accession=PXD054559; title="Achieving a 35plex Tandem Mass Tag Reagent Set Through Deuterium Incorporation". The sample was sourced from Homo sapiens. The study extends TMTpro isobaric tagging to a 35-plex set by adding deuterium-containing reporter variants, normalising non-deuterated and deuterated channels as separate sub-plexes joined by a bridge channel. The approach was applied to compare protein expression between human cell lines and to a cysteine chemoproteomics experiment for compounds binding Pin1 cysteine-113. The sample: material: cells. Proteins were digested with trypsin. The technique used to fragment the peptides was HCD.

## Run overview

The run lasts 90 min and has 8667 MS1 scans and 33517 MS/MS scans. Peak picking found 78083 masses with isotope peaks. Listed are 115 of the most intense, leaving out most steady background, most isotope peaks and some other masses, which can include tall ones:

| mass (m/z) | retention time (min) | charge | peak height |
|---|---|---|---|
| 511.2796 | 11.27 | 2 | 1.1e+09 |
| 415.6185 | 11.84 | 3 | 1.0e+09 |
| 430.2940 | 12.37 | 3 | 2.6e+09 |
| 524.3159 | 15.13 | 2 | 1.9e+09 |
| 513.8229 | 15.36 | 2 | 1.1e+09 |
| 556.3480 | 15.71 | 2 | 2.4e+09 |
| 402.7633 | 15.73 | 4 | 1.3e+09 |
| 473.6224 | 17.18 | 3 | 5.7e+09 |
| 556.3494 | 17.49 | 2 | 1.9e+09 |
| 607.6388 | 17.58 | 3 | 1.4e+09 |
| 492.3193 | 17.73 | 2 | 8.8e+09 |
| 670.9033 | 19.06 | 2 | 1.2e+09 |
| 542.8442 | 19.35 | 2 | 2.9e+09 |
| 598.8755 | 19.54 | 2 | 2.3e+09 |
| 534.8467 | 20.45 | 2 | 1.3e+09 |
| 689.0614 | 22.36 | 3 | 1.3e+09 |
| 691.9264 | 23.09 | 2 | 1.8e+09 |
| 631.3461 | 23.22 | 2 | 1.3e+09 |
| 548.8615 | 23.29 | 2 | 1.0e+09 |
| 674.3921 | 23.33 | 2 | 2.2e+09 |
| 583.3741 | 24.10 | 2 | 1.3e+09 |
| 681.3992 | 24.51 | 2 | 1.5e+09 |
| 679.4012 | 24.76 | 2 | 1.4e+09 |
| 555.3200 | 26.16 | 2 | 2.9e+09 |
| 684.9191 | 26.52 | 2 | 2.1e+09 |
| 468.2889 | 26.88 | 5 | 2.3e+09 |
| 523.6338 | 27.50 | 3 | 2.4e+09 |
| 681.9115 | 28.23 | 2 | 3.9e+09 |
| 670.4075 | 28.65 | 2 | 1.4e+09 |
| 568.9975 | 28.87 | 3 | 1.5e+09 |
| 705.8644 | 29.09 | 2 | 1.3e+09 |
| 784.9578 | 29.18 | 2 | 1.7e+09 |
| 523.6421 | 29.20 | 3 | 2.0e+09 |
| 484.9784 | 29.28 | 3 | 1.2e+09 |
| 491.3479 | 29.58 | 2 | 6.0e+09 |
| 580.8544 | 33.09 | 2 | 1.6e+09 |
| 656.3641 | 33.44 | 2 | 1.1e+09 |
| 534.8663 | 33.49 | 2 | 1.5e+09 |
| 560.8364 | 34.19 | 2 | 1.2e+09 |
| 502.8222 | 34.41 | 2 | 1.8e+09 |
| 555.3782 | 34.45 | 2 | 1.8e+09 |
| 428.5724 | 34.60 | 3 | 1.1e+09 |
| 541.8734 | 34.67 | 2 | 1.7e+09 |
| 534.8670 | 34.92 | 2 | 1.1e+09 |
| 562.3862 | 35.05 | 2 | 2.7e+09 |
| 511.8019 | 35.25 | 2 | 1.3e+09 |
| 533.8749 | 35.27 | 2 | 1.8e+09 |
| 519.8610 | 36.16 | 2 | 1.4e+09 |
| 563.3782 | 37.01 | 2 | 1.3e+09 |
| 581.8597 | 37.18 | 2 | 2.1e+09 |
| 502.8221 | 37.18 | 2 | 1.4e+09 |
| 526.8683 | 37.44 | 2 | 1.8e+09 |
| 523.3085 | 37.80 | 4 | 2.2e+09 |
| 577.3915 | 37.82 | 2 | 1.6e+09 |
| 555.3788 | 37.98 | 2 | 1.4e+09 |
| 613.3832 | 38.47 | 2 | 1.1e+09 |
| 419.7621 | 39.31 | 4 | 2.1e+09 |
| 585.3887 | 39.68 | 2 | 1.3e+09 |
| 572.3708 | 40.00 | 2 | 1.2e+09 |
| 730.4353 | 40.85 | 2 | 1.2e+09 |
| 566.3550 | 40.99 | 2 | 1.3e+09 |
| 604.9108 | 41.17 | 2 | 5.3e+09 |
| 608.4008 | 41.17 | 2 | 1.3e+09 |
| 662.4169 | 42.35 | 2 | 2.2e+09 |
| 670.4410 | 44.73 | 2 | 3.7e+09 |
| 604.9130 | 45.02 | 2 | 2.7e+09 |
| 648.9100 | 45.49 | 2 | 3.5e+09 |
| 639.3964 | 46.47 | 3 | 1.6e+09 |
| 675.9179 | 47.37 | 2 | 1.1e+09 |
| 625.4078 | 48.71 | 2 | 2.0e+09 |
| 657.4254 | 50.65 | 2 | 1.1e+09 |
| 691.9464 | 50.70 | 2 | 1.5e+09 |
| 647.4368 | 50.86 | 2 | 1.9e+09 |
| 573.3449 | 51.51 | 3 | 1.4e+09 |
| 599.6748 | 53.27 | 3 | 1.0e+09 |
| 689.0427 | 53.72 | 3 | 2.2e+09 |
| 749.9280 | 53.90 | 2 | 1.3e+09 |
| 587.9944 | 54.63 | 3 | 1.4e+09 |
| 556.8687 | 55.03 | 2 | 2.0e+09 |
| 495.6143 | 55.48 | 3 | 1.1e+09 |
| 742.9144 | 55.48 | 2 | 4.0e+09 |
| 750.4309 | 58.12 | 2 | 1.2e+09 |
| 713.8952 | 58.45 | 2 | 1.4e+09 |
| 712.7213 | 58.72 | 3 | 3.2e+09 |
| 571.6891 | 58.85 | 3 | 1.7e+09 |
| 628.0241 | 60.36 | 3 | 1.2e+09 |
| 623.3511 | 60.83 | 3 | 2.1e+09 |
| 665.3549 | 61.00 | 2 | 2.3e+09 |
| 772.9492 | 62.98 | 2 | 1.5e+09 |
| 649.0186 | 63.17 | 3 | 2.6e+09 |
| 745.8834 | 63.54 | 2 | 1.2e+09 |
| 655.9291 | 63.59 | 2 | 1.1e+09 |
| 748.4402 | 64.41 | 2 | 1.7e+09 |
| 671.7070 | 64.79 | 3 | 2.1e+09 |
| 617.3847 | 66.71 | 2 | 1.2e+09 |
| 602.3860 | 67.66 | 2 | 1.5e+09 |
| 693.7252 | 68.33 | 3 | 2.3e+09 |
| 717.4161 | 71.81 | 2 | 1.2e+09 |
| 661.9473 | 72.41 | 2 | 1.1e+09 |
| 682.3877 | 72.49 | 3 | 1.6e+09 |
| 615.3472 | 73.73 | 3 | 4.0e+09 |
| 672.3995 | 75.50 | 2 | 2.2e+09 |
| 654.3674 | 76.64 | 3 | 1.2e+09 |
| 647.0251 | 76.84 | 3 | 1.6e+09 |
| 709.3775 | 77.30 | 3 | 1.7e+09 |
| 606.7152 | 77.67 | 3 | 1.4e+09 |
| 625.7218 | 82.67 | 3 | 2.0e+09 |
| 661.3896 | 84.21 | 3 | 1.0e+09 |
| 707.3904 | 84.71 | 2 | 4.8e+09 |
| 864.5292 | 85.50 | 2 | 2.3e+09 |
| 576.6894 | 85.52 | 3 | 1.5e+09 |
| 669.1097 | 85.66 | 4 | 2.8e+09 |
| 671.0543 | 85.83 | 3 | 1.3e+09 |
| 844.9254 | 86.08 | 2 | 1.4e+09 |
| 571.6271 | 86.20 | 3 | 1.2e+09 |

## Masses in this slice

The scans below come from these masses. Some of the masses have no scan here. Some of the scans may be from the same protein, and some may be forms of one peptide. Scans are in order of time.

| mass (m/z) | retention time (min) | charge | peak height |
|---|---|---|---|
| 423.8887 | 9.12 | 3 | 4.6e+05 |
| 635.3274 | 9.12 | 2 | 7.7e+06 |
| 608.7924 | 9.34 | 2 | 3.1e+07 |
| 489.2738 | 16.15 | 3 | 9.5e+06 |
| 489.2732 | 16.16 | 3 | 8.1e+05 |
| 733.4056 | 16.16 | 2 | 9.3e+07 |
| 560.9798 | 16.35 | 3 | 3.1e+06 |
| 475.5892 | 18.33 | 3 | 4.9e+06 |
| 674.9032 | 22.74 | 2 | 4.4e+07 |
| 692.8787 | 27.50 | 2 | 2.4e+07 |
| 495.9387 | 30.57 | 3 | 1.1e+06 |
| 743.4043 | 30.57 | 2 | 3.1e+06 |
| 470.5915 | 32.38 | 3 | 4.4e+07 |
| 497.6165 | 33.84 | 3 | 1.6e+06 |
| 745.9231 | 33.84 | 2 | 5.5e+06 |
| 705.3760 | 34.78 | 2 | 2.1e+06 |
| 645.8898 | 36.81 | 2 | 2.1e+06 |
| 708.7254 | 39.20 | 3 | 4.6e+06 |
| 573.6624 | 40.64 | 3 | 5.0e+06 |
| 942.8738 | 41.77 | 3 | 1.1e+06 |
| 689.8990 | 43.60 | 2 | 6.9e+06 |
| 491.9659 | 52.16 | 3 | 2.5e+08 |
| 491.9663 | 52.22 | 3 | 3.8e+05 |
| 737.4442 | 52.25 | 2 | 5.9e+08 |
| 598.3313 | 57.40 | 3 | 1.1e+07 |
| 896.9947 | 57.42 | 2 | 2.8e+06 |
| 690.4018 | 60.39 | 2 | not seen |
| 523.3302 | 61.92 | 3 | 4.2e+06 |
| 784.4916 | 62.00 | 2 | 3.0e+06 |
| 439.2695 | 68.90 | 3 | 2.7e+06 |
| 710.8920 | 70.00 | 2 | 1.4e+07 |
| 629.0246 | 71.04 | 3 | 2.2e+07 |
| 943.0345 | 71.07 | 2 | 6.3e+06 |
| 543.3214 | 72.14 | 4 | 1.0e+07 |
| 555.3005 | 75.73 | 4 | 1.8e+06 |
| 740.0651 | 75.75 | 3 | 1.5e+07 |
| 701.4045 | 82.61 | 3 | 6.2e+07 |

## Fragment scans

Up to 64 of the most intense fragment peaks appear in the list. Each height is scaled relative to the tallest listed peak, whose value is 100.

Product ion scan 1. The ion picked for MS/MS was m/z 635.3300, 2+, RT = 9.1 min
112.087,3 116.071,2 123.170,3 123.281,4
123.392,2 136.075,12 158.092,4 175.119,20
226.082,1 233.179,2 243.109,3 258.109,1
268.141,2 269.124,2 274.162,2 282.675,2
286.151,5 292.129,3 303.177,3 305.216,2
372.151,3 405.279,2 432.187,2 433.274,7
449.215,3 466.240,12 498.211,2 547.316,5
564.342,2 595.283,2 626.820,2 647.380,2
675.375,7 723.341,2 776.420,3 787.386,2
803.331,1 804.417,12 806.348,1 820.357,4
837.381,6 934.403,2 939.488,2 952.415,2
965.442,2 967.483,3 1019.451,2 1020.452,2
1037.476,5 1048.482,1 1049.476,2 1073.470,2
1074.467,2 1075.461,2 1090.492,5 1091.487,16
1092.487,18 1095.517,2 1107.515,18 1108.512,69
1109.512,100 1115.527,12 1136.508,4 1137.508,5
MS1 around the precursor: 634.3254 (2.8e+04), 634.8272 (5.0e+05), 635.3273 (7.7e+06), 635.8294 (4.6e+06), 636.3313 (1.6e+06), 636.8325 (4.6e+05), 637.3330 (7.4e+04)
Fragment annotation: 175.119 (y(1) +R), 303.177 (y(2) +Q), 466.240 (y(3) +Y), 595.283 (y(4) +E), 723.341 (y(5) +Q), 837.381 (y(6) +N), 433.274 (b(1) +(tmtpro)-Q), 547.316 (b(2) +N), 675.375 (b(3) +Q), 804.417 (b(4) +E), 967.483 (b(5) +Y), 158.092 (y(1)-NH3), 286.151 (y(2)-NH3), 449.215 (y(3)-NH3), 820.357 (y(6)-NH3), 787.386 (b(4)-NH3), 405.279 (a(1)), 647.380 (a(3)), 776.420 (a(4)), 939.488 (a(5)), 626.820 (parent-NH3++), 372.151 (internal NQE), 112.087 (immonium R-NH3), 136.075 (immonium Y), 305.216 (intact tag)
Peptide candidates:
1. (tmtpro)-QNQEYQR [99%]
From: Keratin, type I cytoskeletal 19 (KRT19, P08727) (or a close relative)

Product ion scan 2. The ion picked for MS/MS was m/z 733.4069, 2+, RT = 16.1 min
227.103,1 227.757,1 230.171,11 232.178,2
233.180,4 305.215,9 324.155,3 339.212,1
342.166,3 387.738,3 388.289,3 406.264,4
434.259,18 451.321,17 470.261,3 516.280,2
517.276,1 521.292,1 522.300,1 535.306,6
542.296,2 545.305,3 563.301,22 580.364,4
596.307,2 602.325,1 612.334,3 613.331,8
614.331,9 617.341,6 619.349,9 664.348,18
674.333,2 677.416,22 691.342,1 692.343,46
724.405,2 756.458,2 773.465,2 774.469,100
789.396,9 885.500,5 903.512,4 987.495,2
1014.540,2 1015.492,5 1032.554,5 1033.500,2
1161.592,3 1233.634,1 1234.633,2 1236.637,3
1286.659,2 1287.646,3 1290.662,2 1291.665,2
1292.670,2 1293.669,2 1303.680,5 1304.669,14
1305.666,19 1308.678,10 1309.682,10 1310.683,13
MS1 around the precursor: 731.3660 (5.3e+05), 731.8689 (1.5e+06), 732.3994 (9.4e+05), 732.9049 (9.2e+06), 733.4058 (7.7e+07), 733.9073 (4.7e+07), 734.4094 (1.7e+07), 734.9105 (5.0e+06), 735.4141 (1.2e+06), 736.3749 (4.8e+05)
Fragment annotation: 451.321 (y(1) +K(tmtpro)), 580.364 (y(2) +E), 677.416 (y(3) +P), 774.469 (y(4) +P), 387.738 (y(4)++), 903.512 (y(5) +E), 1032.554 (y(6) +E), 434.259 (b(1) +(tmtpro)-E), 563.301 (b(2) +E), 692.343 (b(3) +E), 789.396 (b(4) +P), 1015.492 (b(6) +PE), 756.458 (y(4)-H2O), 885.500 (y(5)-H2O), 1014.540 (y(6)-H2O), 674.333 (b(3)-H2O), 406.264 (a(1)), 535.306 (a(2)), 664.348 (a(3)), 987.495 (a(6)), 724.405 (parent-H2O++), 227.103 (internal EP), 324.155 (internal EPP), 305.215 (intact tag)
Peptide candidates:
1. (tmtpro)-EEEPPEK(tmtpro) [99%]
From: SAP domain-containing ribonucleoprotein (SARNP, P82979)

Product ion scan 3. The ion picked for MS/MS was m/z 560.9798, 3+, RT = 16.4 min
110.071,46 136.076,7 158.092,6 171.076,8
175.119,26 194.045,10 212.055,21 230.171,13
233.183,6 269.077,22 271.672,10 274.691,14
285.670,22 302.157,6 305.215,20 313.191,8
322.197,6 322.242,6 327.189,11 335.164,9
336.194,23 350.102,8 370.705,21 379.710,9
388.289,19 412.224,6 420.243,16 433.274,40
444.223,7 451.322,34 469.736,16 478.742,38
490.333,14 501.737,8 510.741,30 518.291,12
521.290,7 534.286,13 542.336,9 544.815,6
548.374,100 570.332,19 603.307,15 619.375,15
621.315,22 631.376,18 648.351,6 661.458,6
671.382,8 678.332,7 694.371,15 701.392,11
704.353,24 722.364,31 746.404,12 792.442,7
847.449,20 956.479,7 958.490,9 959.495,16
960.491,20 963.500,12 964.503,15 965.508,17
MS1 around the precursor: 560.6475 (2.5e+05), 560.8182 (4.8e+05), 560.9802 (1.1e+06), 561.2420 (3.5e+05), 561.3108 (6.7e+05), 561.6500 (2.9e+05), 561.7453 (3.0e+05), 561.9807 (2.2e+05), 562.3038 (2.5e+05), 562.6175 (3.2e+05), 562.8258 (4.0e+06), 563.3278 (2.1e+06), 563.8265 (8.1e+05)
Fragment annotation: 451.322 (y(1) +K(tmtpro)), 548.374 (y(2) +P), 274.691 (y(2)++), 661.458 (y(3) +L), 433.274 (b(1) +(tmtpro)-Q), 570.332 (b(2) +H), 285.670 (b(2)++), 671.382 (b(3) +T), 336.194 (b(3)++), 379.710 (b(4)++ +S), 510.741 (b(6)++ +M(ox)D), 327.189 (b(3)-H2O++), 370.705 (b(4)-H2O++), 444.223 (b(5)-H2O++), 956.479 (b(6)-CH4SO), 501.737 (b(6)-H2O++), 542.336 (a(2)), 350.102 (internal SM(ox)D), 110.071 (immonium H), 305.215 (intact tag)
Peptide candidates:
1. (tmtpro)-QHTSM(ox)DLPK(tmtpro) [99%]
From: RNA-binding protein 10 (RBM10, P98175)

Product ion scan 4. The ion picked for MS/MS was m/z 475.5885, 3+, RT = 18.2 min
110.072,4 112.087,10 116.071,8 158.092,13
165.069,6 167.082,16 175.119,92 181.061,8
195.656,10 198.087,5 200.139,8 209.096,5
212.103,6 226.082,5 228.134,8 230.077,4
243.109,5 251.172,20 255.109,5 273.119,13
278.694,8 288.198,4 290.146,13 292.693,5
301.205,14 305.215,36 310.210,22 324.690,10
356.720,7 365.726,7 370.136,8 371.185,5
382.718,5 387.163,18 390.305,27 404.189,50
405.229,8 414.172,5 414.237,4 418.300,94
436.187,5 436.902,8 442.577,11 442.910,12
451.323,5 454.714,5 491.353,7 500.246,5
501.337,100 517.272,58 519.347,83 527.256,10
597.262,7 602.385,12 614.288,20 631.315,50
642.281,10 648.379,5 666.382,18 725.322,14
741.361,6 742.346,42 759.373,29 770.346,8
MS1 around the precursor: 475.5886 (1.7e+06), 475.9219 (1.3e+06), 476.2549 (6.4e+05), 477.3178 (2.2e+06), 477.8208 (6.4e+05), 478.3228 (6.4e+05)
Fragment annotation: 175.119 (y(1) +R), 290.146 (y(2) +D), 404.189 (y(3) +N), 517.272 (y(4) +L), 631.315 (y(5) +N), 759.373 (y(6) +Q), 418.300 (b(1) +(tmtpro)-L), 519.347 (b(2) +T), 666.382 (b(3) +M(ox)), 158.092 (y(1)-NH3), 273.119 (y(2)-NH3), 387.163 (y(3)-NH3), 500.246 (y(4)-NH3), 614.288 (y(5)-NH3), 741.361 (y(6)-H2O), 742.346 (y(6)-NH3), 371.185 (y(6)-H2O++), 501.337 (b(2)-H2O), 602.385 (b(3)-CH4SO), 390.305 (a(1)), 491.353 (a(2)), 200.139 (internal NL-CO), 228.134 (internal NL), 230.077 (internal ND), 243.109 (internal QN), 112.087 (immonium R-NH3), 305.215 (intact tag)
Peptide candidates:
1. (tmtpro)-LTM(ox)QNLNDR [60%]
2. (tmtpro)-ITM(ox)QNLNDR [35%]
From: Keratin, type I cytoskeletal 19 (KRT19, P08727) (or a close relative)

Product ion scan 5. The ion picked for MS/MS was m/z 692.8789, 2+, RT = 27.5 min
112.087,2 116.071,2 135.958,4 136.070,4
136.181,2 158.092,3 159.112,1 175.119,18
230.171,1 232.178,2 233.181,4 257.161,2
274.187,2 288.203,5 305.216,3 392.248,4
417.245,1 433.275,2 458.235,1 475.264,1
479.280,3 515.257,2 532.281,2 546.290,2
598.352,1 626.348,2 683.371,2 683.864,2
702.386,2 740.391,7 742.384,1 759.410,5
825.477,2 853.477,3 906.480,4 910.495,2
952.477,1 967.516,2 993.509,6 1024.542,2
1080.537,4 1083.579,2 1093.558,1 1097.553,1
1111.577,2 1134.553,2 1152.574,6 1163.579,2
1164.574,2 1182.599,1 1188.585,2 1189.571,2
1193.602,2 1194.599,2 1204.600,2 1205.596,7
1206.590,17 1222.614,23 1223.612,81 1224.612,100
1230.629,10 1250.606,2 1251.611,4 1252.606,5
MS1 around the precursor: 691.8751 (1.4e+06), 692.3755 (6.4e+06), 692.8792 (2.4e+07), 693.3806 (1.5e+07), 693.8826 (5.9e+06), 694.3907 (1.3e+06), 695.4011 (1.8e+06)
Fragment annotation: 175.119 (y(1) +R), 274.187 (y(2) +V), 475.264 (y(5) +GGS), 532.281 (y(6) +G), 702.386 (y(8) +GL), 759.410 (y(9) +G), 906.480 (y(10) +F), 993.509 (y(11) +S), 392.248 (b(1) +(tmtpro)-S), 479.280 (b(2) +S), 626.348 (b(3) +F), 683.371 (b(4) +G), 740.391 (b(5) +G), 853.477 (b(6) +L), 910.495 (b(7) +G), 967.516 (b(8) +G), 1024.542 (b(9) +G), 1111.577 (b(10) +S), 158.092 (y(1)-NH3), 257.161 (y(2)-NH3), 458.235 (y(5)-NH3), 515.257 (y(6)-NH3), 742.384 (y(9)-NH3), 1093.558 (b(10)-H2O), 598.352 (a(3)), 825.477 (a(6)), 1083.579 (a(10)), 112.087 (immonium R-NH3), 305.216 (intact tag)
Peptide candidates:
1. (tmtpro)-SSFGGLGGGSVR [99%]
From: Keratin, type I cytoskeletal 19 (KRT19, P08727) (or a close relative)

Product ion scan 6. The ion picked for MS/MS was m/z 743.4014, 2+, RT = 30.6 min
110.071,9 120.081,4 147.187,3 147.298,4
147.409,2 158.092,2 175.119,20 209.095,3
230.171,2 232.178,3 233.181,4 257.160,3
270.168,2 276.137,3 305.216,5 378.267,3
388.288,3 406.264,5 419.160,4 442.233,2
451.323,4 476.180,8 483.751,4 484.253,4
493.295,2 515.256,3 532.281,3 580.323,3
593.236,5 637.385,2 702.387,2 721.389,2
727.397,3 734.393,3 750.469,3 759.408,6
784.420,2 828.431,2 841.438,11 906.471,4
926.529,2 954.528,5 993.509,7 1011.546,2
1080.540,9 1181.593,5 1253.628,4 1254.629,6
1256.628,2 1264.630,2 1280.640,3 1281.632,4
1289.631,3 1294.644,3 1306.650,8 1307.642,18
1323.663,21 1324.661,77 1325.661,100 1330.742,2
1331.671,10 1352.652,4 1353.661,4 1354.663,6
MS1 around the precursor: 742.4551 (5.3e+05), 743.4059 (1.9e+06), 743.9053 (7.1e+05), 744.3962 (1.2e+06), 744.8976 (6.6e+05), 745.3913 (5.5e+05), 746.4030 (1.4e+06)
Against scan 5, the neutral mass is about 101.04 Da heavier. Shared peaks include scan 5's y(1), y(6), y(8), y(9), y(10) and y(11). Shifted by that mass: that scan's b(1) to 493.295 (b(2) here), b(2) to 580.323 (b(3) here), b(3) to 727.397 (b(4) here), b(4) to 784.420 (b(5) here), b(5) to 841.438 (b(6) here).
Fragment annotation: 175.119 (y(1) +R), 532.281 (y(6)), 702.387 (y(8) +GL), 759.408 (y(9) +G), 906.471 (y(10) +F), 993.509 (y(11) +S), 1080.540 (y(12) +S), 406.264 (b(1) +(tmtpro)-T), 493.295 (b(2) +S), 580.323 (b(3) +S), 727.397 (b(4) +F), 784.420 (b(5) +G), 841.438 (b(6) +G), 954.528 (b(7) +L), 1011.546 (b(8) +G), 158.092 (y(1)-NH3), 257.160 (y(2)-NH3), 515.256 (y(6)-NH3), 378.267 (a(1)), 926.529 (a(7)), 734.393 (parent-H2O++), 120.081 (immonium F), 305.216 (intact tag)
Peptide candidates:
1. (tmtpro)-TSSFGGLGGGSVR [99%]
From: Keratin, type I cytoskeletal 19 (KRT19, P08727) (or a close relative)

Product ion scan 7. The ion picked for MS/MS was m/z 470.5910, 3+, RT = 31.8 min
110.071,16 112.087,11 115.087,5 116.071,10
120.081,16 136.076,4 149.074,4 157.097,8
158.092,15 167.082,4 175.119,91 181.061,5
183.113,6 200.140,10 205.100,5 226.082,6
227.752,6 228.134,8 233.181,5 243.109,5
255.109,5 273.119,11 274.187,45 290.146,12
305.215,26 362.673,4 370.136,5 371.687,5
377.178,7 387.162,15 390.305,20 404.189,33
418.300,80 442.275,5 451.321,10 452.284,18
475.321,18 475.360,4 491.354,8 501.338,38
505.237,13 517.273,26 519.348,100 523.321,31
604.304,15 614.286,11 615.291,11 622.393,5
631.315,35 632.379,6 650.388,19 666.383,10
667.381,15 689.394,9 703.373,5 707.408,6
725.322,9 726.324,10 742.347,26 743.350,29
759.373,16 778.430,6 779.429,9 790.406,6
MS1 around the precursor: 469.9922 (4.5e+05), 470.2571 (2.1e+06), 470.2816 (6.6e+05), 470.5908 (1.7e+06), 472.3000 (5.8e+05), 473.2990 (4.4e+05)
Fragment annotation: 175.119 (y(1) +R), 290.146 (y(2) +D), 404.189 (y(3) +N), 517.273 (y(4) +L), 631.315 (y(5) +N), 759.373 (y(6) +Q), 418.300 (b(1) +(tmtpro)-L), 519.348 (b(2) +T), 650.388 (b(3) +M), 158.092 (y(1)-NH3), 273.119 (y(2)-NH3), 387.162 (y(3)-NH3), 614.286 (y(5)-NH3), 742.347 (y(6)-NH3), 501.338 (b(2)-H2O), 632.379 (b(3)-H2O), 390.305 (a(1)), 491.354 (a(2)), 622.393 (a(3)), 200.140 (internal NL-CO), 228.134 (internal NL), 243.109 (internal QN), 112.087 (immonium R-NH3), 305.215 (intact tag), 615.291 (y(5)-NH3 isotope), 743.350 (y(6)-NH3 isotope)
Peptide candidates:
1. (tmtpro)-LTMQNLNDR as its M+1 isotope [80%]
2. (tmtpro)-ITMQNLNDR as its M+1 isotope [20%]
From: Keratin, type I cytoskeletal 19 (KRT19, P08727) (or a close relative)

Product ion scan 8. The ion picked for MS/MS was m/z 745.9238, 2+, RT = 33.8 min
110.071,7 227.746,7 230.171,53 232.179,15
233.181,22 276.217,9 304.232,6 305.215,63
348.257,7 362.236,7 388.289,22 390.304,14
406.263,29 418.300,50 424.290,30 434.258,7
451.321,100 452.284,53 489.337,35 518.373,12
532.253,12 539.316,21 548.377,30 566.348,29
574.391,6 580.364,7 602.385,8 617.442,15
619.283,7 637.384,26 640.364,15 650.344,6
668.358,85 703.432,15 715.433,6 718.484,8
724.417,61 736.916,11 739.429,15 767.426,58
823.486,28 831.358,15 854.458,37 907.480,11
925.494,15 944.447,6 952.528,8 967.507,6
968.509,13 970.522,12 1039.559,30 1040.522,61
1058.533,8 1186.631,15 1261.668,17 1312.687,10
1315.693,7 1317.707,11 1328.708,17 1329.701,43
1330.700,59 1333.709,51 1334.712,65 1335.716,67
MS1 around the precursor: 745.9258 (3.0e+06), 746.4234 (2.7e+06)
Fragment annotation: 451.321 (y(1) +K(tmtpro)), 566.348 (y(2) +D), 637.384 (y(3) +A), 724.417 (y(4) +S), 823.486 (y(5) +V), 952.528 (y(6) +E), 1039.559 (y(7) +S), 452.284 (b(1) +(tmtpro)-F), 539.316 (b(2) +S), 668.358 (b(3) +E), 767.426 (b(4) +V), 854.458 (b(5) +S), 925.494 (b(6) +A), 1040.522 (b(7) +D), 650.344 (b(3)-H2O), 907.480 (b(6)-H2O), 424.290 (a(1)), 640.364 (a(3)), 739.429 (a(4)), 736.916 (parent-H2O++), 305.215 (intact tag)
Peptide candidates:
1. (tmtpro)-FSEVSADK(tmtpro) [99%]
From: DNA (cytosine-5)-methyltransferase 3B (DNMT3B, Q9UBC3)

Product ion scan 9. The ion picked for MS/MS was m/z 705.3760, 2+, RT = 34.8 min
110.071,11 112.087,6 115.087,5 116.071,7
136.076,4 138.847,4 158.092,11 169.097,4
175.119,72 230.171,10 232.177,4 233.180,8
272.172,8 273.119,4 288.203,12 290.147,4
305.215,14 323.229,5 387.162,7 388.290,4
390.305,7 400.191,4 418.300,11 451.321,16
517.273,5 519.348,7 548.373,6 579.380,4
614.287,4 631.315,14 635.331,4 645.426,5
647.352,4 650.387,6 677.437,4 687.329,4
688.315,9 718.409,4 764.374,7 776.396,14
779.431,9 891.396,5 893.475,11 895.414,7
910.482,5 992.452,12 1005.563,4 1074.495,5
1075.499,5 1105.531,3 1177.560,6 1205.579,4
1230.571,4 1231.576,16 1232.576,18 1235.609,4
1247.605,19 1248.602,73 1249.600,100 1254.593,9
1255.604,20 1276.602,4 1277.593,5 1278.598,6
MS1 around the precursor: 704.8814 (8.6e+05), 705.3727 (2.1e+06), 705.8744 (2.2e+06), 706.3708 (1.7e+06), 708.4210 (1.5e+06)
Fragment annotation: 175.119 (y(1) +R), 290.147 (y(2) +D), 517.273 (y(4) +LN), 631.315 (y(5) +N), 891.396 (y(7) +MQ(deam)), 992.452 (y(8) +T), 418.300 (b(1) +(tmtpro)-L), 519.348 (b(2) +T), 650.387 (b(3) +M), 779.431 (b(4) +Q(deam)), 893.475 (b(5) +N), 158.092 (y(1)-NH3), 273.119 (y(2)-NH3), 387.162 (y(3)-NH3), 614.287 (y(5)-NH3), 390.305 (a(1)), 112.087 (immonium R-NH3), 305.215 (intact tag)
Peptide candidates:
1. (tmtpro)-LTMQ(deam)NLNDR [80%]
2. (tmtpro)-ITMQ(deam)NLNDR [20%]
From: Keratin, type I cytoskeletal 19 (KRT19, P08727) (or a close relative)

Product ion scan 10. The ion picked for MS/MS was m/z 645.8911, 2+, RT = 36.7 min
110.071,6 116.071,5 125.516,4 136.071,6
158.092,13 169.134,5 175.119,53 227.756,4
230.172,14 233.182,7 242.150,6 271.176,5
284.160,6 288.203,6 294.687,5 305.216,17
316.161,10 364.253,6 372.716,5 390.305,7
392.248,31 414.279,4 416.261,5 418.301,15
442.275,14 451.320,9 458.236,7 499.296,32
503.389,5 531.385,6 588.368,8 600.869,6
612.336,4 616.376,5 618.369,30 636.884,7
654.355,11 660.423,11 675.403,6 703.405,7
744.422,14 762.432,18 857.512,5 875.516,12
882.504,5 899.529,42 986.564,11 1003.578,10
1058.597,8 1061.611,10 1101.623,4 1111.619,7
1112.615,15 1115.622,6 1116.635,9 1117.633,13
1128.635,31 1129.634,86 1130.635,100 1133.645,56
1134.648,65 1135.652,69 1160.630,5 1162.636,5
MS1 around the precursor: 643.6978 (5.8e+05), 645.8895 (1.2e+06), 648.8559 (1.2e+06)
Fragment annotation: 175.119 (y(1) +R), 288.203 (y(2) +I), 416.261 (y(3) +Q), 616.376 (y(5) +SL), 703.405 (y(6) +S), 899.529 (y(8) +PV), 392.248 (b(1) +(tmtpro)-S), 588.368 (b(3) +PV), 675.403 (b(4) +S), 762.432 (b(5) +S), 875.516 (b(6) +L), 1003.578 (b(7) +Q), 158.092 (y(1)-NH3), 271.176 (y(2)-NH3), 882.504 (y(8)-NH3), 744.422 (b(5)-H2O), 857.512 (b(6)-H2O), 364.253 (a(1)), 636.884 (parent-H2O++), 284.160 (internal PVS), 612.336 (internal PVSSLQ), 305.216 (intact tag)
Peptide candidates:
1. (tmtpro)-SPVSSLQIR [99%]
From: Protein AF-10 (MLLT10, P55197)

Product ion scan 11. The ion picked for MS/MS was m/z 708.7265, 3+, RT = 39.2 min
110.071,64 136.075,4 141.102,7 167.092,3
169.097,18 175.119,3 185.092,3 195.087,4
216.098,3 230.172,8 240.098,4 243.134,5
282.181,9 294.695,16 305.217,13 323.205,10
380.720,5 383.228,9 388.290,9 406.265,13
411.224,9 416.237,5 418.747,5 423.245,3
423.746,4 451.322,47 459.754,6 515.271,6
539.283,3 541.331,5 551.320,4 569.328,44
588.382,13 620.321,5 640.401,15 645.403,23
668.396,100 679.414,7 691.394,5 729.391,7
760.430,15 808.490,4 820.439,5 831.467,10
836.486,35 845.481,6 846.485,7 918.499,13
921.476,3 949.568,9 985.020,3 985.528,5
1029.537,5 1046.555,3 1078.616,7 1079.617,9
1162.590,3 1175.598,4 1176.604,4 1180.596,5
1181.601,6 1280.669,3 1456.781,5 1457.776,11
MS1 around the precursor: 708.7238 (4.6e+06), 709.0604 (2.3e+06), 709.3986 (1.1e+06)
Fragment annotation: 451.322 (y(1) +K(tmtpro)), 588.382 (y(2) +H), 294.695 (y(2)++), 645.403 (y(3) +G), 323.205 (y(3)++), 760.430 (y(4) +D), 380.720 (y(4)++), 831.467 (y(5) +A), 416.237 (y(5)++), 918.499 (y(6) +S), 459.754 (y(6)++), 1046.555 (y(7) +Q), 1175.598 (y(8) +E), 1456.781 (y(11) +PAL), 406.265 (b(1) +(tmtpro)-T), 569.328 (b(2) +Y), 668.396 (b(3) +V), 836.486 (b(5) +PA), 949.568 (b(6) +L), 1078.616 (b(7) +E), 1029.537 (y(7)-NH3), 515.271 (y(7)-NH3++), 551.320 (b(2)-H2O), 541.331 (a(2)), 640.401 (a(3)), 808.490 (a(5)), 141.102 (internal PA-CO), 167.092 (internal GH-CO), 169.097 (internal PA), 195.087 (internal GH), 216.098 (internal QS), 243.134 (internal LE), 282.181 (internal PAL), 411.224 (internal PALE), 539.283 (internal PALEQ), 110.071 (immonium H), 136.075 (immonium Y), 305.217 (intact tag), 1079.617 (b(7) isotope), 1176.604 (y(8) isotope)
Peptide candidates:
1. (tmtpro)-TYVPALEQSADGHK(tmtpro) [99%]
From: RNA-binding protein 10 (RBM10, P98175)

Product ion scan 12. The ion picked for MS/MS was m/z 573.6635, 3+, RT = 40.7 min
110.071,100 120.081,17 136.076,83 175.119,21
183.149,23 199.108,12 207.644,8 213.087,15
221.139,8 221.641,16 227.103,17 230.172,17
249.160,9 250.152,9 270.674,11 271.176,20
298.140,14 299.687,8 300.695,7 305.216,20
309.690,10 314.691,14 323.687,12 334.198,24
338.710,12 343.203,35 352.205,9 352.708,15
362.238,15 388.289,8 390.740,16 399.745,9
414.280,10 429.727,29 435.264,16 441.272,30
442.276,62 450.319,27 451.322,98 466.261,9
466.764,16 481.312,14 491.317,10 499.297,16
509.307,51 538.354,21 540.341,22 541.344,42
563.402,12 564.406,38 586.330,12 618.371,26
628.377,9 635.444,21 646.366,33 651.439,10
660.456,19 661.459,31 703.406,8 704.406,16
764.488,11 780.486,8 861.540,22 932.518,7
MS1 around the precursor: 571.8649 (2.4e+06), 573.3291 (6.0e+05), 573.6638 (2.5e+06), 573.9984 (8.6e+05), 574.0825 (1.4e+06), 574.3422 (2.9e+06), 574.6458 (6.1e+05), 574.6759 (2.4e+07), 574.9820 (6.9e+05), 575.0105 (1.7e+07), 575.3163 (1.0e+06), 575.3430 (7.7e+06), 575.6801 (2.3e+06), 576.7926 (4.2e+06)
Fragment annotation: 451.322 (y(1) +K(tmtpro)), 564.406 (y(2) +L), 635.444 (y(3) +A), 764.488 (y(4) +E), 861.540 (y(5) +P), 362.238 (b(1) +(tmtpro)-G), 509.307 (b(2) +F), 646.366 (b(3) +H), 323.687 (b(3)++), 429.727 (b(5)++ +PD), 481.312 (a(2)), 618.371 (a(3)), 298.140 (internal PEA), 110.071 (immonium H), 120.081 (immonium F), 305.216 (intact tag)
Peptide candidates:
1. (tmtpro)-GFHPDPEALK(tmtpro) [99%]
From: Protein LIAT1 (LIAT1, Q6ZQX7)

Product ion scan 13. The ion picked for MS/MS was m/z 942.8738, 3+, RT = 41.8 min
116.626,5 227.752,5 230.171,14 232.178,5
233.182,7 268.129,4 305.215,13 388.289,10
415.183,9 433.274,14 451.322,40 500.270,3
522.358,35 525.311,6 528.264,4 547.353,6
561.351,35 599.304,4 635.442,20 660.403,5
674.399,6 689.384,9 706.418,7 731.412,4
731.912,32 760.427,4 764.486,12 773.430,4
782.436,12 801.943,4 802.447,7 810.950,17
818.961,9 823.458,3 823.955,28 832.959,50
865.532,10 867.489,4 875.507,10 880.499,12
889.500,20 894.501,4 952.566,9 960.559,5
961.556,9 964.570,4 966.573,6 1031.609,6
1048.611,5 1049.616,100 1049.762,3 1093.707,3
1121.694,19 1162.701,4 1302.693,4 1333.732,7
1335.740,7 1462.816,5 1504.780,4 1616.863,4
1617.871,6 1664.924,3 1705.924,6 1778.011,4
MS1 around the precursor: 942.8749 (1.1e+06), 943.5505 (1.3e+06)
Fragment annotation: 451.322 (y(1) +K(tmtpro)), 522.358 (y(2) +A), 635.442 (y(3) +L), 764.486 (y(4) +E), 865.532 (y(5) +T), 952.566 (y(6) +S), 1049.616 (y(7) +P), 525.311 (y(7)++), 1162.701 (y(8) +I), 1705.924 (y(13)), 433.274 (b(1) +(tmtpro)-Q), 1121.694 (b(4) +QQK(tmtpro)), 561.351 (b(4)++), 674.399 (b(6)++ +PE), 1462.816 (b(7) +D), 731.912 (b(7)++), 782.436 (b(8)++ +T), 1664.924 (b(9) +T), 832.959 (b(9)++), 1778.011 (b(10) +I), 889.500 (b(10)++), 1031.609 (y(7)-H2O), 731.412 (y(11)-H2O++), 773.430 (b(8)-H2O++), 823.955 (b(9)-H2O++), 880.499 (b(10)-H2O++), 415.183 (internal PSTE), 528.264 (internal PSTEL), 599.304 (internal PSTELA), 305.215 (intact tag)
Peptide candidates:
1. (tmtpro)-QQQK(tmtpro)PEDTTIPSTELAK(tmtpro) [99%]
From: 26S proteasome non-ATPase regulatory subunit 8 (PSMD8, P48556)

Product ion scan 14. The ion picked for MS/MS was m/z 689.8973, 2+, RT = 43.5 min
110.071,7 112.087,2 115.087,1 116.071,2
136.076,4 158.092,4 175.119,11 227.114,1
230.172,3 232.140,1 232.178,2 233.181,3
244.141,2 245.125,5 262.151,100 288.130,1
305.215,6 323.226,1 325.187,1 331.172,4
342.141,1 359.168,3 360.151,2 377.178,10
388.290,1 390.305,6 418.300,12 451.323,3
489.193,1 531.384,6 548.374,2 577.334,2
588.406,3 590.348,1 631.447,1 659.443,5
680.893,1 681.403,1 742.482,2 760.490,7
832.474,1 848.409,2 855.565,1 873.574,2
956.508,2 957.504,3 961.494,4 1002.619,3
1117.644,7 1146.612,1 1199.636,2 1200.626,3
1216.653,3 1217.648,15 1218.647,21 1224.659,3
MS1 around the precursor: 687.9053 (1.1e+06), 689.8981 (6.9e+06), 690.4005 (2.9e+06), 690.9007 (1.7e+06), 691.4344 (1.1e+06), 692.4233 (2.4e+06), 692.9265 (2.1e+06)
Fragment annotation: 175.119 (y(1) +R), 262.151 (y(2) +S), 377.178 (y(3) +N(deam)), 848.409 (y(8)), 961.494 (y(9) +L), 418.300 (b(1) +(tmtpro)-I), 531.384 (b(2) +L), 588.406 (b(3) +G), 659.443 (b(4) +A), 760.490 (b(5) +T), 873.574 (b(6) +I), 1002.619 (b(7) +E), 1117.644 (b(8) +N(deam)), 158.092 (y(1)-NH3), 244.141 (y(2)-H2O), 245.125 (y(2)-NH3), 359.168 (y(3)-H2O), 360.151 (y(3)-NH3), 489.193 (y(4)-NH3), 742.482 (b(5)-H2O), 855.565 (b(6)-H2O), 390.305 (a(1)), 631.447 (a(4)), 680.893 (parent-H2O++), 112.087 (immonium R-NH3), 305.215 (intact tag)
Peptide candidates:
1. (tmtpro)-ILGATIEN(deam)SR [99%]
From: Keratin, type I cytoskeletal 19 (KRT19, P08727) (or a close relative)

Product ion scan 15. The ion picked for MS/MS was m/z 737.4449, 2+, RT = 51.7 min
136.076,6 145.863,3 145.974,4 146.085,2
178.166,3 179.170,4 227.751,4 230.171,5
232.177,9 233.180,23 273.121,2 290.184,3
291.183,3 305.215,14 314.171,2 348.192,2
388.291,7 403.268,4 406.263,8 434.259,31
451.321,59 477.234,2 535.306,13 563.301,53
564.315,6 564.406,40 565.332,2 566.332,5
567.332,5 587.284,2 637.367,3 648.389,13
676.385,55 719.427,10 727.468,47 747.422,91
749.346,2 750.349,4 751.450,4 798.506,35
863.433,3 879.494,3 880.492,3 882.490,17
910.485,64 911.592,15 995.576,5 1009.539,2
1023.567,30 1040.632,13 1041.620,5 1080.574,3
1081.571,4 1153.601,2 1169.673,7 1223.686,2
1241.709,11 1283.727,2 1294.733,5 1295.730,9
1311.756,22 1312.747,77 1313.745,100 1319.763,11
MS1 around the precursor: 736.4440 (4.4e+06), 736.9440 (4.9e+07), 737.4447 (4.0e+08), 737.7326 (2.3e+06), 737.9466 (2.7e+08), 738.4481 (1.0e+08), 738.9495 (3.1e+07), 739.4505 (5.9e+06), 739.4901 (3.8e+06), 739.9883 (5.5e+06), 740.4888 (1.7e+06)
Fragment annotation: 451.321 (y(1) +K(tmtpro)), 564.406 (y(2) +L), 727.468 (y(3) +Y), 798.506 (y(4) +A), 911.592 (y(5) +L), 1040.632 (y(6) +E), 434.259 (b(1) +(tmtpro)-E), 563.301 (b(2) +E), 676.385 (b(3) +L), 747.422 (b(4) +A), 910.485 (b(5) +Y), 1023.567 (b(6) +L), 406.263 (a(1)), 535.306 (a(2)), 648.389 (a(3)), 719.427 (a(4)), 882.490 (a(5)), 995.576 (a(6)), 314.171 (internal ELA), 348.192 (internal LAY), 477.234 (internal ELAY), 136.076 (immonium Y), 305.215 (intact tag)
Peptide candidates:
1. (tmtpro)-EELAYLK(tmtpro) [99%]
From: Keratin, type I cytoskeletal 19 (KRT19, P08727) (or a close relative)

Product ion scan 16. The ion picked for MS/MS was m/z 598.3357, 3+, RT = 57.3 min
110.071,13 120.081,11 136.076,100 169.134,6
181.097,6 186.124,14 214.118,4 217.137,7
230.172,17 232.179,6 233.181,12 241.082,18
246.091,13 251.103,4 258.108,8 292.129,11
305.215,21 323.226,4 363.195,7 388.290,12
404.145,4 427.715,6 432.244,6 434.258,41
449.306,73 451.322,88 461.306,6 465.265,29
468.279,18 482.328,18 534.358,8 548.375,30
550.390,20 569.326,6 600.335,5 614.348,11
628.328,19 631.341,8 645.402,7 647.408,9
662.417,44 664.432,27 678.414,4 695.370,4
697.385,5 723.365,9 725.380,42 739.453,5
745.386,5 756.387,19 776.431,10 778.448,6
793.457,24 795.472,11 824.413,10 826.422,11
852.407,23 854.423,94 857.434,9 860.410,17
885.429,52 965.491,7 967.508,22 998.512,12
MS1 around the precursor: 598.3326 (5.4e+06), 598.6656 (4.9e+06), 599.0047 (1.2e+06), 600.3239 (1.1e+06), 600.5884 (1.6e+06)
Fragment annotation: 451.322 (y(1) +K(tmtpro)), 434.258 (b(1) +(tmtpro)-E), 725.380 (b(3) +YQ), 854.423 (b(4) +E), 967.508 (b(5) +L), 569.326 (a(2)), 697.385 (a(3)), 136.076 (immonium Y), 305.215 (intact tag)
Peptide candidates:
1. (tmtpro)-EYQELM(ox)NIK(tmtpro) as its M+1 isotope [98%]
From: Keratin, type II cytoskeletal 75 (KRT75, O95678) (or a close relative), a common contaminant

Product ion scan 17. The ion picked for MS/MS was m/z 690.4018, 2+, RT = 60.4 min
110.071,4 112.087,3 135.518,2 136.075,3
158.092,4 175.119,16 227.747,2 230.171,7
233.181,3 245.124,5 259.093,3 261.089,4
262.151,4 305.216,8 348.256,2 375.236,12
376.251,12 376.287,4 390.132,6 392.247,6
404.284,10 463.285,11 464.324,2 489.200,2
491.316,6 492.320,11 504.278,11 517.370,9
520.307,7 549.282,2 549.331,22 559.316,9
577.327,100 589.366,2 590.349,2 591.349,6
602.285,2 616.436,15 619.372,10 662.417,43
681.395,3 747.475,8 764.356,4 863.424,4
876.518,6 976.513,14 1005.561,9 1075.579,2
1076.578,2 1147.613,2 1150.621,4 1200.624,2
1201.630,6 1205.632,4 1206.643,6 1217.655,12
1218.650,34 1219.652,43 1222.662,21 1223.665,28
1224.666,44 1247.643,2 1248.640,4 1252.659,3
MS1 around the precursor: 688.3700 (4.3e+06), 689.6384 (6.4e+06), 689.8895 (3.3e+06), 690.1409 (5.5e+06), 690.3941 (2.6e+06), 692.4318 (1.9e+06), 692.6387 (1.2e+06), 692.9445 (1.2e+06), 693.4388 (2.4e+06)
Fragment annotation: 175.119 (y(1) +R), 262.151 (y(2) +S), 375.236 (y(3) +I), 504.278 (y(4) +E), 764.356 (y(6) +ME), 863.424 (y(7) +V), 976.513 (y(8) +L), 404.284 (b(1) +(tmtpro)-V), 517.370 (b(2) +L), 616.436 (b(3) +V), 747.475 (b(4) +M), 876.518 (b(5) +E), 1005.561 (b(6) +E), 158.092 (y(1)-NH3), 245.124 (y(2)-NH3), 376.287 (a(1)), 681.395 (parent-H2O++), 390.132 (internal MEE), 489.200 (internal VMEE), 112.087 (immonium R-NH3), 305.216 (intact tag)
Peptide candidates:
1. (tmtpro)-VLVMEEISR [99%]
From: Isovaleryl-CoA dehydrogenase, mitochondrial (IVD, P26440)

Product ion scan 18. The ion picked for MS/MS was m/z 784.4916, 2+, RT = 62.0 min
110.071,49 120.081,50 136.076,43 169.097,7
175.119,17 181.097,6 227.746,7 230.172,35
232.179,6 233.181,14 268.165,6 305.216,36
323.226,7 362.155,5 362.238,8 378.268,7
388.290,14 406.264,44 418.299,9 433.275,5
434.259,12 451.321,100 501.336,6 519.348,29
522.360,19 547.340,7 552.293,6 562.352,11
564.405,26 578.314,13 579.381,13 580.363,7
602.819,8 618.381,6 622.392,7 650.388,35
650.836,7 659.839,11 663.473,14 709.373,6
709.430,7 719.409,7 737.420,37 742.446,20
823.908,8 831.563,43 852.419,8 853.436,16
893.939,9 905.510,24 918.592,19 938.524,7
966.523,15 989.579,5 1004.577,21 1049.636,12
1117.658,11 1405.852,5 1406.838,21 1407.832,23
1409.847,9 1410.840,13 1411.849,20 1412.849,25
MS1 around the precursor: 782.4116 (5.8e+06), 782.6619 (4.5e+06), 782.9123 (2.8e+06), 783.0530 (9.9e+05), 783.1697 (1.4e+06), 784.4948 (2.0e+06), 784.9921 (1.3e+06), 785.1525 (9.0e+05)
Fragment annotation: 451.321 (y(1) +K(tmtpro)), 564.405 (y(2) +L), 663.473 (y(3) +V), 831.563 (y(5) +PA), 918.592 (y(6) +S), 1049.636 (y(7) +M), 406.264 (b(1) +(tmtpro)-T), 519.348 (b(2) +I), 650.388 (b(3) +M), 737.420 (b(4) +S), 905.510 (b(6) +PA), 1004.577 (b(7) +V), 1117.658 (b(8) +L), 501.336 (b(2)-H2O), 719.409 (b(4)-H2O), 378.268 (a(1)), 622.392 (a(3)), 169.097 (internal PA), 268.165 (internal PAV), 305.216 (intact tag)
Peptide candidates:
1. (tmtpro)-TIMSPAVLK(tmtpro) [99%]
From: RNA-binding protein 10 (RBM10, P98175)

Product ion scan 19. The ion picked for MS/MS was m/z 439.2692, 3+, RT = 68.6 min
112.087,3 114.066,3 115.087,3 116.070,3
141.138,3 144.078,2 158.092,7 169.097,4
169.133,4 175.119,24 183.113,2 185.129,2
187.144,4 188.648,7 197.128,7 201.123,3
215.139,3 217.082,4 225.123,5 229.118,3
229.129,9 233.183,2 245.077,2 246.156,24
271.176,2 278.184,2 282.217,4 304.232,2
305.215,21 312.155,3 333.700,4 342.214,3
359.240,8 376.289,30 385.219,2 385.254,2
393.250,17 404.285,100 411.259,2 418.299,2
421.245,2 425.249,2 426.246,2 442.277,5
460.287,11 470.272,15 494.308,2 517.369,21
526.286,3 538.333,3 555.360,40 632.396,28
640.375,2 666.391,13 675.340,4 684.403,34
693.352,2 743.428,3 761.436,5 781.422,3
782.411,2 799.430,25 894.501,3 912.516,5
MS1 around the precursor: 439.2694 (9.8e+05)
Fragment annotation: 175.119 (y(1) +R), 246.156 (y(2) +A), 359.240 (y(3) +L), 442.277 (y(4) +T(-h2o)), 555.360 (y(5) +L), 278.184 (y(5)++), 684.403 (y(6) +E), 799.430 (y(7) +D), 912.516 (y(8) +L), 404.285 (b(1) +(tmtpro)-V), 517.369 (b(2) +L), 632.396 (b(3) +D), 761.436 (b(4) +E), 158.092 (y(1)-NH3), 229.129 (y(2)-NH3), 342.214 (y(3)-NH3), 425.249 (y(4)-NH3), 538.333 (y(5)-NH3), 666.391 (y(6)-H2O), 333.700 (y(6)-H2O++), 781.422 (y(7)-H2O), 782.411 (y(7)-NH3), 894.501 (y(8)-H2O), 743.428 (b(4)-H2O), 376.289 (a(1)), 169.133 (internal LT(-h2o)-CO), 185.129 (internal LA), 197.128 (internal LT(-h2o)), 201.123 (internal LD-CO), 217.082 (internal DE-CO), 229.118 (internal LD), 245.077 (internal DE), 112.087 (immonium R-NH3), 305.215 (intact tag)
Peptide candidates:
1. (tmtpro)-VLDELT(-h2o)LAR [90%]
From: Keratin, type I cytoskeletal 19 (KRT19, P08727) (or a close relative)

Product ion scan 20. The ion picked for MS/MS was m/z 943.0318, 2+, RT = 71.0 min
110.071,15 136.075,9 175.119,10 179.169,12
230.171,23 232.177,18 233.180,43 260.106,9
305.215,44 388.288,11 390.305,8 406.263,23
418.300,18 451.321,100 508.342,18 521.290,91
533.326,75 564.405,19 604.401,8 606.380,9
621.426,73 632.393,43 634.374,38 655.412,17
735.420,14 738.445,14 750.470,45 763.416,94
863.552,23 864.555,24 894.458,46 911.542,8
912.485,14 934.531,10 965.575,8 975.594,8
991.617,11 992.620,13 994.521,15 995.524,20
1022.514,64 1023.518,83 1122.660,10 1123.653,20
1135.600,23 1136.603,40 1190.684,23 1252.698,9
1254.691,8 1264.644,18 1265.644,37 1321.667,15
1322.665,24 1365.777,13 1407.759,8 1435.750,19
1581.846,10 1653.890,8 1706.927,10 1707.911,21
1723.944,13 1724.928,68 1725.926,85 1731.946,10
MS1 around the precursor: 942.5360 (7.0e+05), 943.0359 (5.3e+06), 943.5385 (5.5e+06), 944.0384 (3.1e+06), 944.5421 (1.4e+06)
Fragment annotation: 451.321 (y(1) +K(tmtpro)), 564.405 (y(2) +L), 621.426 (y(3) +G), 750.470 (y(4) +E), 863.552 (y(5) +I), 991.617 (y(6) +Q), 1122.660 (y(7) +M), 406.263 (b(1) +(tmtpro)-T), 521.290 (b(2) +D), 634.374 (b(3) +L), 763.416 (b(4) +E), 894.458 (b(5) +M), 1022.514 (b(6) +Q), 1135.600 (b(7) +I), 1264.644 (b(8) +E), 1321.667 (b(9) +G), 604.401 (y(3)-NH3), 606.380 (a(3)), 735.420 (a(4)), 994.521 (a(6)), 260.106 (internal MQ), 305.215 (intact tag), 864.555 (y(5) isotope)
Peptide candidates:
1. (tmtpro)-TDLEMQIEGLK(tmtpro) [99%]
From: Keratin, type I cytoskeletal 19 (KRT19, P08727) (or a close relative)

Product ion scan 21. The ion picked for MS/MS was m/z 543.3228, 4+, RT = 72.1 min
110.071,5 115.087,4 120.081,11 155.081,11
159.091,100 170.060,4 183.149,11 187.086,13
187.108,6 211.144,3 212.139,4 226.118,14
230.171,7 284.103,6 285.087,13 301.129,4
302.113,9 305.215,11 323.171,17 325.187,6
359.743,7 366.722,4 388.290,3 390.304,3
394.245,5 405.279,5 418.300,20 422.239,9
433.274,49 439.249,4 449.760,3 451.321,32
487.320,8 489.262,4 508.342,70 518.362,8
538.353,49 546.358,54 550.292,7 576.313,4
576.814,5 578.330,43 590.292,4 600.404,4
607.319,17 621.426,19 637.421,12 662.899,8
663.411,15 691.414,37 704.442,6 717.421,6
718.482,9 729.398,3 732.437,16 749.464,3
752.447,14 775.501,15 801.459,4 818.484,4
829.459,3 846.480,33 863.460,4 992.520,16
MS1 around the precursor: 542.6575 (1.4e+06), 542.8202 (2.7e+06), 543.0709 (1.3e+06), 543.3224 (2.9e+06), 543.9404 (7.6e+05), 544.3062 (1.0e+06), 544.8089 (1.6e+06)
Fragment annotation: 451.321 (y(1) +K(tmtpro)), 508.342 (y(2) +G), 621.426 (y(3) +L), 718.482 (y(4) +P), 359.743 (y(4)++), 775.501 (y(5) +G), 662.899 (y(10)++), 433.274 (b(1) +(tmtpro)-Q), 546.358 (b(2) +L), 732.437 (b(3) +W), 846.480 (b(4) +N), 829.459 (b(4)-NH3), 405.279 (a(1)), 518.362 (a(2)), 704.442 (a(3)), 818.484 (a(4)), 155.081 (internal GP), 183.149 (internal PL-CO), 211.144 (internal PL), 226.118 (internal PQ), 301.129 (internal WN), 323.171 (internal PPQ), 325.187 (internal PQV), 422.239 (internal PPQV), 607.319 (internal PPQVQG), 159.091 (immonium W), 305.215 (intact tag)
Peptide candidates:
1. (tmtpro)-QLWNPPQVQGPLGK(tmtpro) [99%]
From: Nonsense-mediated mRNA decay factor SMG7 (SMG7, Q92540)

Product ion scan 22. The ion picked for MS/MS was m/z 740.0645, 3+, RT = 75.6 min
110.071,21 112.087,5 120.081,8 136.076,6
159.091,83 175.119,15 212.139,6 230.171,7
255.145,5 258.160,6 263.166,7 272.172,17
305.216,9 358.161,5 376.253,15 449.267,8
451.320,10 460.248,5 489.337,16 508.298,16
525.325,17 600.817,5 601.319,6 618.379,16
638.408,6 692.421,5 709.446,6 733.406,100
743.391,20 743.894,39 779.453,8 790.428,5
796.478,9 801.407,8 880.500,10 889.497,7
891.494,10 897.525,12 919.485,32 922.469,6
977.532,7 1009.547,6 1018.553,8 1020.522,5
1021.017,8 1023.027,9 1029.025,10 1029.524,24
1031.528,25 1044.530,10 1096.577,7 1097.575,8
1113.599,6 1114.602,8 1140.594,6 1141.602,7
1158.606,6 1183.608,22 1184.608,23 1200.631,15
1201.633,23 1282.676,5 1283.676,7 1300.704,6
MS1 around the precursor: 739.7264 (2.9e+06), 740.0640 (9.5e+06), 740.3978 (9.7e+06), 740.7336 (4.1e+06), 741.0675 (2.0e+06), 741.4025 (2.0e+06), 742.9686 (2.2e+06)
Fragment annotation: 175.119 (y(1) +R), 272.172 (y(2) +P), 525.325 (y(4) +PR), 263.166 (y(4)++), 638.408 (y(5) +L), 709.446 (y(6) +A), 796.478 (y(7) +S), 897.525 (y(8) +T), 449.267 (y(8)++), 1113.599 (y(10) +SE), 1200.631 (y(11) +S), 600.817 (y(11)++), 743.391 (y(13)++ +WV), 376.253 (b(1) +(tmtpro)-A), 489.337 (b(2) +L), 618.379 (b(3) +E), 733.406 (b(4) +D), 919.485 (b(5) +W), 1018.553 (b(6) +V), 255.145 (y(2)-NH3), 508.298 (y(4)-NH3), 692.421 (y(6)-NH3), 779.453 (y(7)-NH3), 880.500 (y(8)-NH3), 1009.547 (y(9)-NH3), 1096.577 (y(10)-NH3), 1183.608 (y(11)-NH3), 1282.676 (y(12)-NH3), 891.494 (a(5)), 358.161 (internal LED), 112.087 (immonium R-NH3), 159.091 (immonium W), 305.216 (intact tag), 601.319 (y(11)++ isotope), 1097.575 (y(10)-NH3 isotope), 1114.602 (y(10) isotope), 1184.608 (y(11)-NH3 isotope), 1201.633 (y(11) isotope), 1283.676 (y(12)-NH3 isotope)
Peptide candidates:
1. (tmtpro)-ALEDWVSSETSALPRPR [99%]
From: DDB1- and CUL4-associated factor 8 (DCAF8, Q5TAQ9)

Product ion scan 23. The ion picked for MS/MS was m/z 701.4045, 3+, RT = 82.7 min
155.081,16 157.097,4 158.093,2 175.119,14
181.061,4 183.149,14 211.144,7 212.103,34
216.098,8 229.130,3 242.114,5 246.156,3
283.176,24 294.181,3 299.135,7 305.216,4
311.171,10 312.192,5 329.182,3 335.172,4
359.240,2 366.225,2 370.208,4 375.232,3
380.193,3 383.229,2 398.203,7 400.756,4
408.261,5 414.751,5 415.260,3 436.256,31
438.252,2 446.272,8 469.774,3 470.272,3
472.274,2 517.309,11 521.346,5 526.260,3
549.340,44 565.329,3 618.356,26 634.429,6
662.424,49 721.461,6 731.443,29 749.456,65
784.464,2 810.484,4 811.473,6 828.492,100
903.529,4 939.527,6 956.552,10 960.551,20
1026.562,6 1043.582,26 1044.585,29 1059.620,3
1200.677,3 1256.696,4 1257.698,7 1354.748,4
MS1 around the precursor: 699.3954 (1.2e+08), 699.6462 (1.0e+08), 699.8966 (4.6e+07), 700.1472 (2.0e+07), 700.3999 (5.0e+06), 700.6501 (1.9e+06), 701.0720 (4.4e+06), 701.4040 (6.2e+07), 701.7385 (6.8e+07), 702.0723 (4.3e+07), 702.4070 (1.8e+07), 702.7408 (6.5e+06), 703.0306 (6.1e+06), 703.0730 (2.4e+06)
Fragment annotation: 175.119 (y(1) +R), 246.156 (y(2) +A), 359.240 (y(3) +L), 446.272 (y(4) +S), 517.309 (y(5) +A), 618.356 (y(6) +T), 731.443 (y(7) +L), 366.225 (y(7)++), 828.492 (y(8) +P), 414.751 (y(8)++), 956.552 (y(9) +Q), 1043.582 (y(10) +S), 1256.696 (y(13) +GGV), 436.256 (b(1) +(tmtpro)-M), 549.340 (b(2) +L), 662.424 (b(3) +L), 749.456 (b(4) +S), 903.529 (b(6) +PG), 960.551 (b(7) +G), 1059.620 (b(8) +V), 158.093 (y(1)-NH3), 229.130 (y(2)-NH3), 810.484 (y(8)-H2O), 811.473 (y(8)-NH3), 939.527 (y(9)-NH3), 469.774 (y(9)-H2O++), 470.272 (y(9)-NH3++), 1026.562 (y(10)-NH3), 1354.748 (b(11)-NH3), 408.261 (a(1)), 521.346 (a(2)), 634.429 (a(3)), 721.461 (a(4)), 155.081 (internal PG), 157.097 (internal GV), 183.149 (internal PL-CO), 211.144 (internal PL), 212.103 (internal PGG), 216.098 (internal SQ), 242.114 (internal SPG), 294.181 (internal PLT-H2O), 299.135 (internal SPGG), 311.171 (internal PGGV), 312.192 (internal PLT), 383.229 (internal PLTA), 398.203 (internal PGGVS), 526.260 (internal PGGVSQ), 305.216 (intact tag), 1044.585 (y(10) isotope)
Peptide candidates:
1. (tmtpro)-MLLSPGGVSQPLTASLAR [99%]
From: Coiled-coil domain-containing protein 137 (CCDC137, Q6PK04)

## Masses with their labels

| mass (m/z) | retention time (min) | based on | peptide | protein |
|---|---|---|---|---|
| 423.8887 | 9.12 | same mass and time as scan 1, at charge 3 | (tmtpro)-QNQEYQR | KRT19 (or a close relative) |
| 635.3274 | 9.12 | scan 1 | (tmtpro)-QNQEYQR | KRT19 (or a close relative) |
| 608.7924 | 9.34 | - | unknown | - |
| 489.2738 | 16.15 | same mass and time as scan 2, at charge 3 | (tmtpro)-EEEPPEK(tmtpro) | SARNP |
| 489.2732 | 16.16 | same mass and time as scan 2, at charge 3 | (tmtpro)-EEEPPEK(tmtpro) | SARNP |
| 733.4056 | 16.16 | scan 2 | (tmtpro)-EEEPPEK(tmtpro) | SARNP |
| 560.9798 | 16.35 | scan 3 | (tmtpro)-QHTSM(ox)DLPK(tmtpro) | RBM10 |
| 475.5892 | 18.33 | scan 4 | (tmtpro)-LTM(ox)QNLNDR (I or L uncertain) | KRT19 (or a close relative) |
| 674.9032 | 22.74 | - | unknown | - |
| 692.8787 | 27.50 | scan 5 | (tmtpro)-SSFGGLGGGSVR | KRT19 (or a close relative) |
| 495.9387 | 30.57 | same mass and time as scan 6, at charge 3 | (tmtpro)-TSSFGGLGGGSVR | KRT19 (or a close relative) |
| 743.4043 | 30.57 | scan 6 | (tmtpro)-TSSFGGLGGGSVR | KRT19 (or a close relative) |
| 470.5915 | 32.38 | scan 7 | (tmtpro)-LTMQNLNDR as its M+1 isotope (I or L uncertain) | KRT19 (or a close relative) |
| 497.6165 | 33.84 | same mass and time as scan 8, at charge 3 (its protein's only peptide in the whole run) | (tmtpro)-FSEVSADK(tmtpro) | DNMT3B (rests on one peptide) |
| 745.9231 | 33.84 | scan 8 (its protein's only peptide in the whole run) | (tmtpro)-FSEVSADK(tmtpro) | DNMT3B (rests on one peptide) |
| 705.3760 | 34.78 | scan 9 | (tmtpro)-LTMQ(deam)NLNDR (I or L uncertain) | KRT19 (or a close relative) |
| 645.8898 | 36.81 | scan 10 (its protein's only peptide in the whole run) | (tmtpro)-SPVSSLQIR | MLLT10 (rests on one peptide) |
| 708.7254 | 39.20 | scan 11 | (tmtpro)-TYVPALEQSADGHK(tmtpro) | RBM10 |
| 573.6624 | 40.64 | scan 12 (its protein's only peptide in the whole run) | (tmtpro)-GFHPDPEALK(tmtpro) | LIAT1 (rests on one peptide) |
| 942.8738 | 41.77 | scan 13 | (tmtpro)-QQQK(tmtpro)PEDTTIPSTELAK(tmtpro) | PSMD8 |
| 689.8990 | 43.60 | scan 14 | (tmtpro)-ILGATIEN(deam)SR | KRT19 (or a close relative) |
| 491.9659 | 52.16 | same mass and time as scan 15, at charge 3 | (tmtpro)-EELAYLK(tmtpro) | KRT19 (or a close relative) |
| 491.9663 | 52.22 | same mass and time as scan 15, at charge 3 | (tmtpro)-EELAYLK(tmtpro) | KRT19 (or a close relative) |
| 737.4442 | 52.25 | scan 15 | (tmtpro)-EELAYLK(tmtpro) | KRT19 (or a close relative) |
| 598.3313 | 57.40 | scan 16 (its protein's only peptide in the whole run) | (tmtpro)-EYQELM(ox)NIK(tmtpro) as its M+1 isotope | KRT75 (or a close relative), a contaminant (rests on one peptide) |
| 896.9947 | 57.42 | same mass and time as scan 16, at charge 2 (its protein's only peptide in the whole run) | (tmtpro)-EYQELM(ox)NIK(tmtpro) as its M+1 isotope | KRT75 (or a close relative), a contaminant (rests on one peptide) |
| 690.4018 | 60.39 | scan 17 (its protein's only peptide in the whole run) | (tmtpro)-VLVMEEISR | IVD (rests on one peptide) |
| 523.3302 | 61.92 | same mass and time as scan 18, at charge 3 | (tmtpro)-TIMSPAVLK(tmtpro) | RBM10 |
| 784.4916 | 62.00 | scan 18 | (tmtpro)-TIMSPAVLK(tmtpro) | RBM10 |
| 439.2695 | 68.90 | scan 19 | (tmtpro)-VLDELT(-h2o)LAR | KRT19 (or a close relative) |
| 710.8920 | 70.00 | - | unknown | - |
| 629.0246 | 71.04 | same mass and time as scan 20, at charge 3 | (tmtpro)-TDLEMQIEGLK(tmtpro) | KRT19 (or a close relative) |
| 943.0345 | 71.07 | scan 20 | (tmtpro)-TDLEMQIEGLK(tmtpro) | KRT19 (or a close relative) |
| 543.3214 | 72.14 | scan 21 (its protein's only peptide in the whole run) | (tmtpro)-QLWNPPQVQGPLGK(tmtpro) | SMG7 (rests on one peptide) |
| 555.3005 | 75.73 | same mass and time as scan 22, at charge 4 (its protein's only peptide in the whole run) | (tmtpro)-ALEDWVSSETSALPRPR | DCAF8 (rests on one peptide) |
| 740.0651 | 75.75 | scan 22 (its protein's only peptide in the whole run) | (tmtpro)-ALEDWVSSETSALPRPR | DCAF8 (rests on one peptide) |
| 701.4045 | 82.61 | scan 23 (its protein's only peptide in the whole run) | (tmtpro)-MLLSPGGVSQPLTASLAR | CCDC137 (rests on one peptide) |

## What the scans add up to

- Scans 1, 4, 5, 6, 7, 9, 14, 15, 19 and 20: 8 peptides of Keratin, type I cytoskeletal 19 (KRT19, P08727). These scans cover residues 12-24, 82-90, 141-150, 189-215 and 359-365 of its 400 residues. 4 of the peptides could also come from a close relative.
- Scans 3, 11 and 18: 3 peptides of RNA-binding protein 10 (RBM10, P98175). These scans cover residues 528-536, 614-627 and 707-715 of its 930 residues.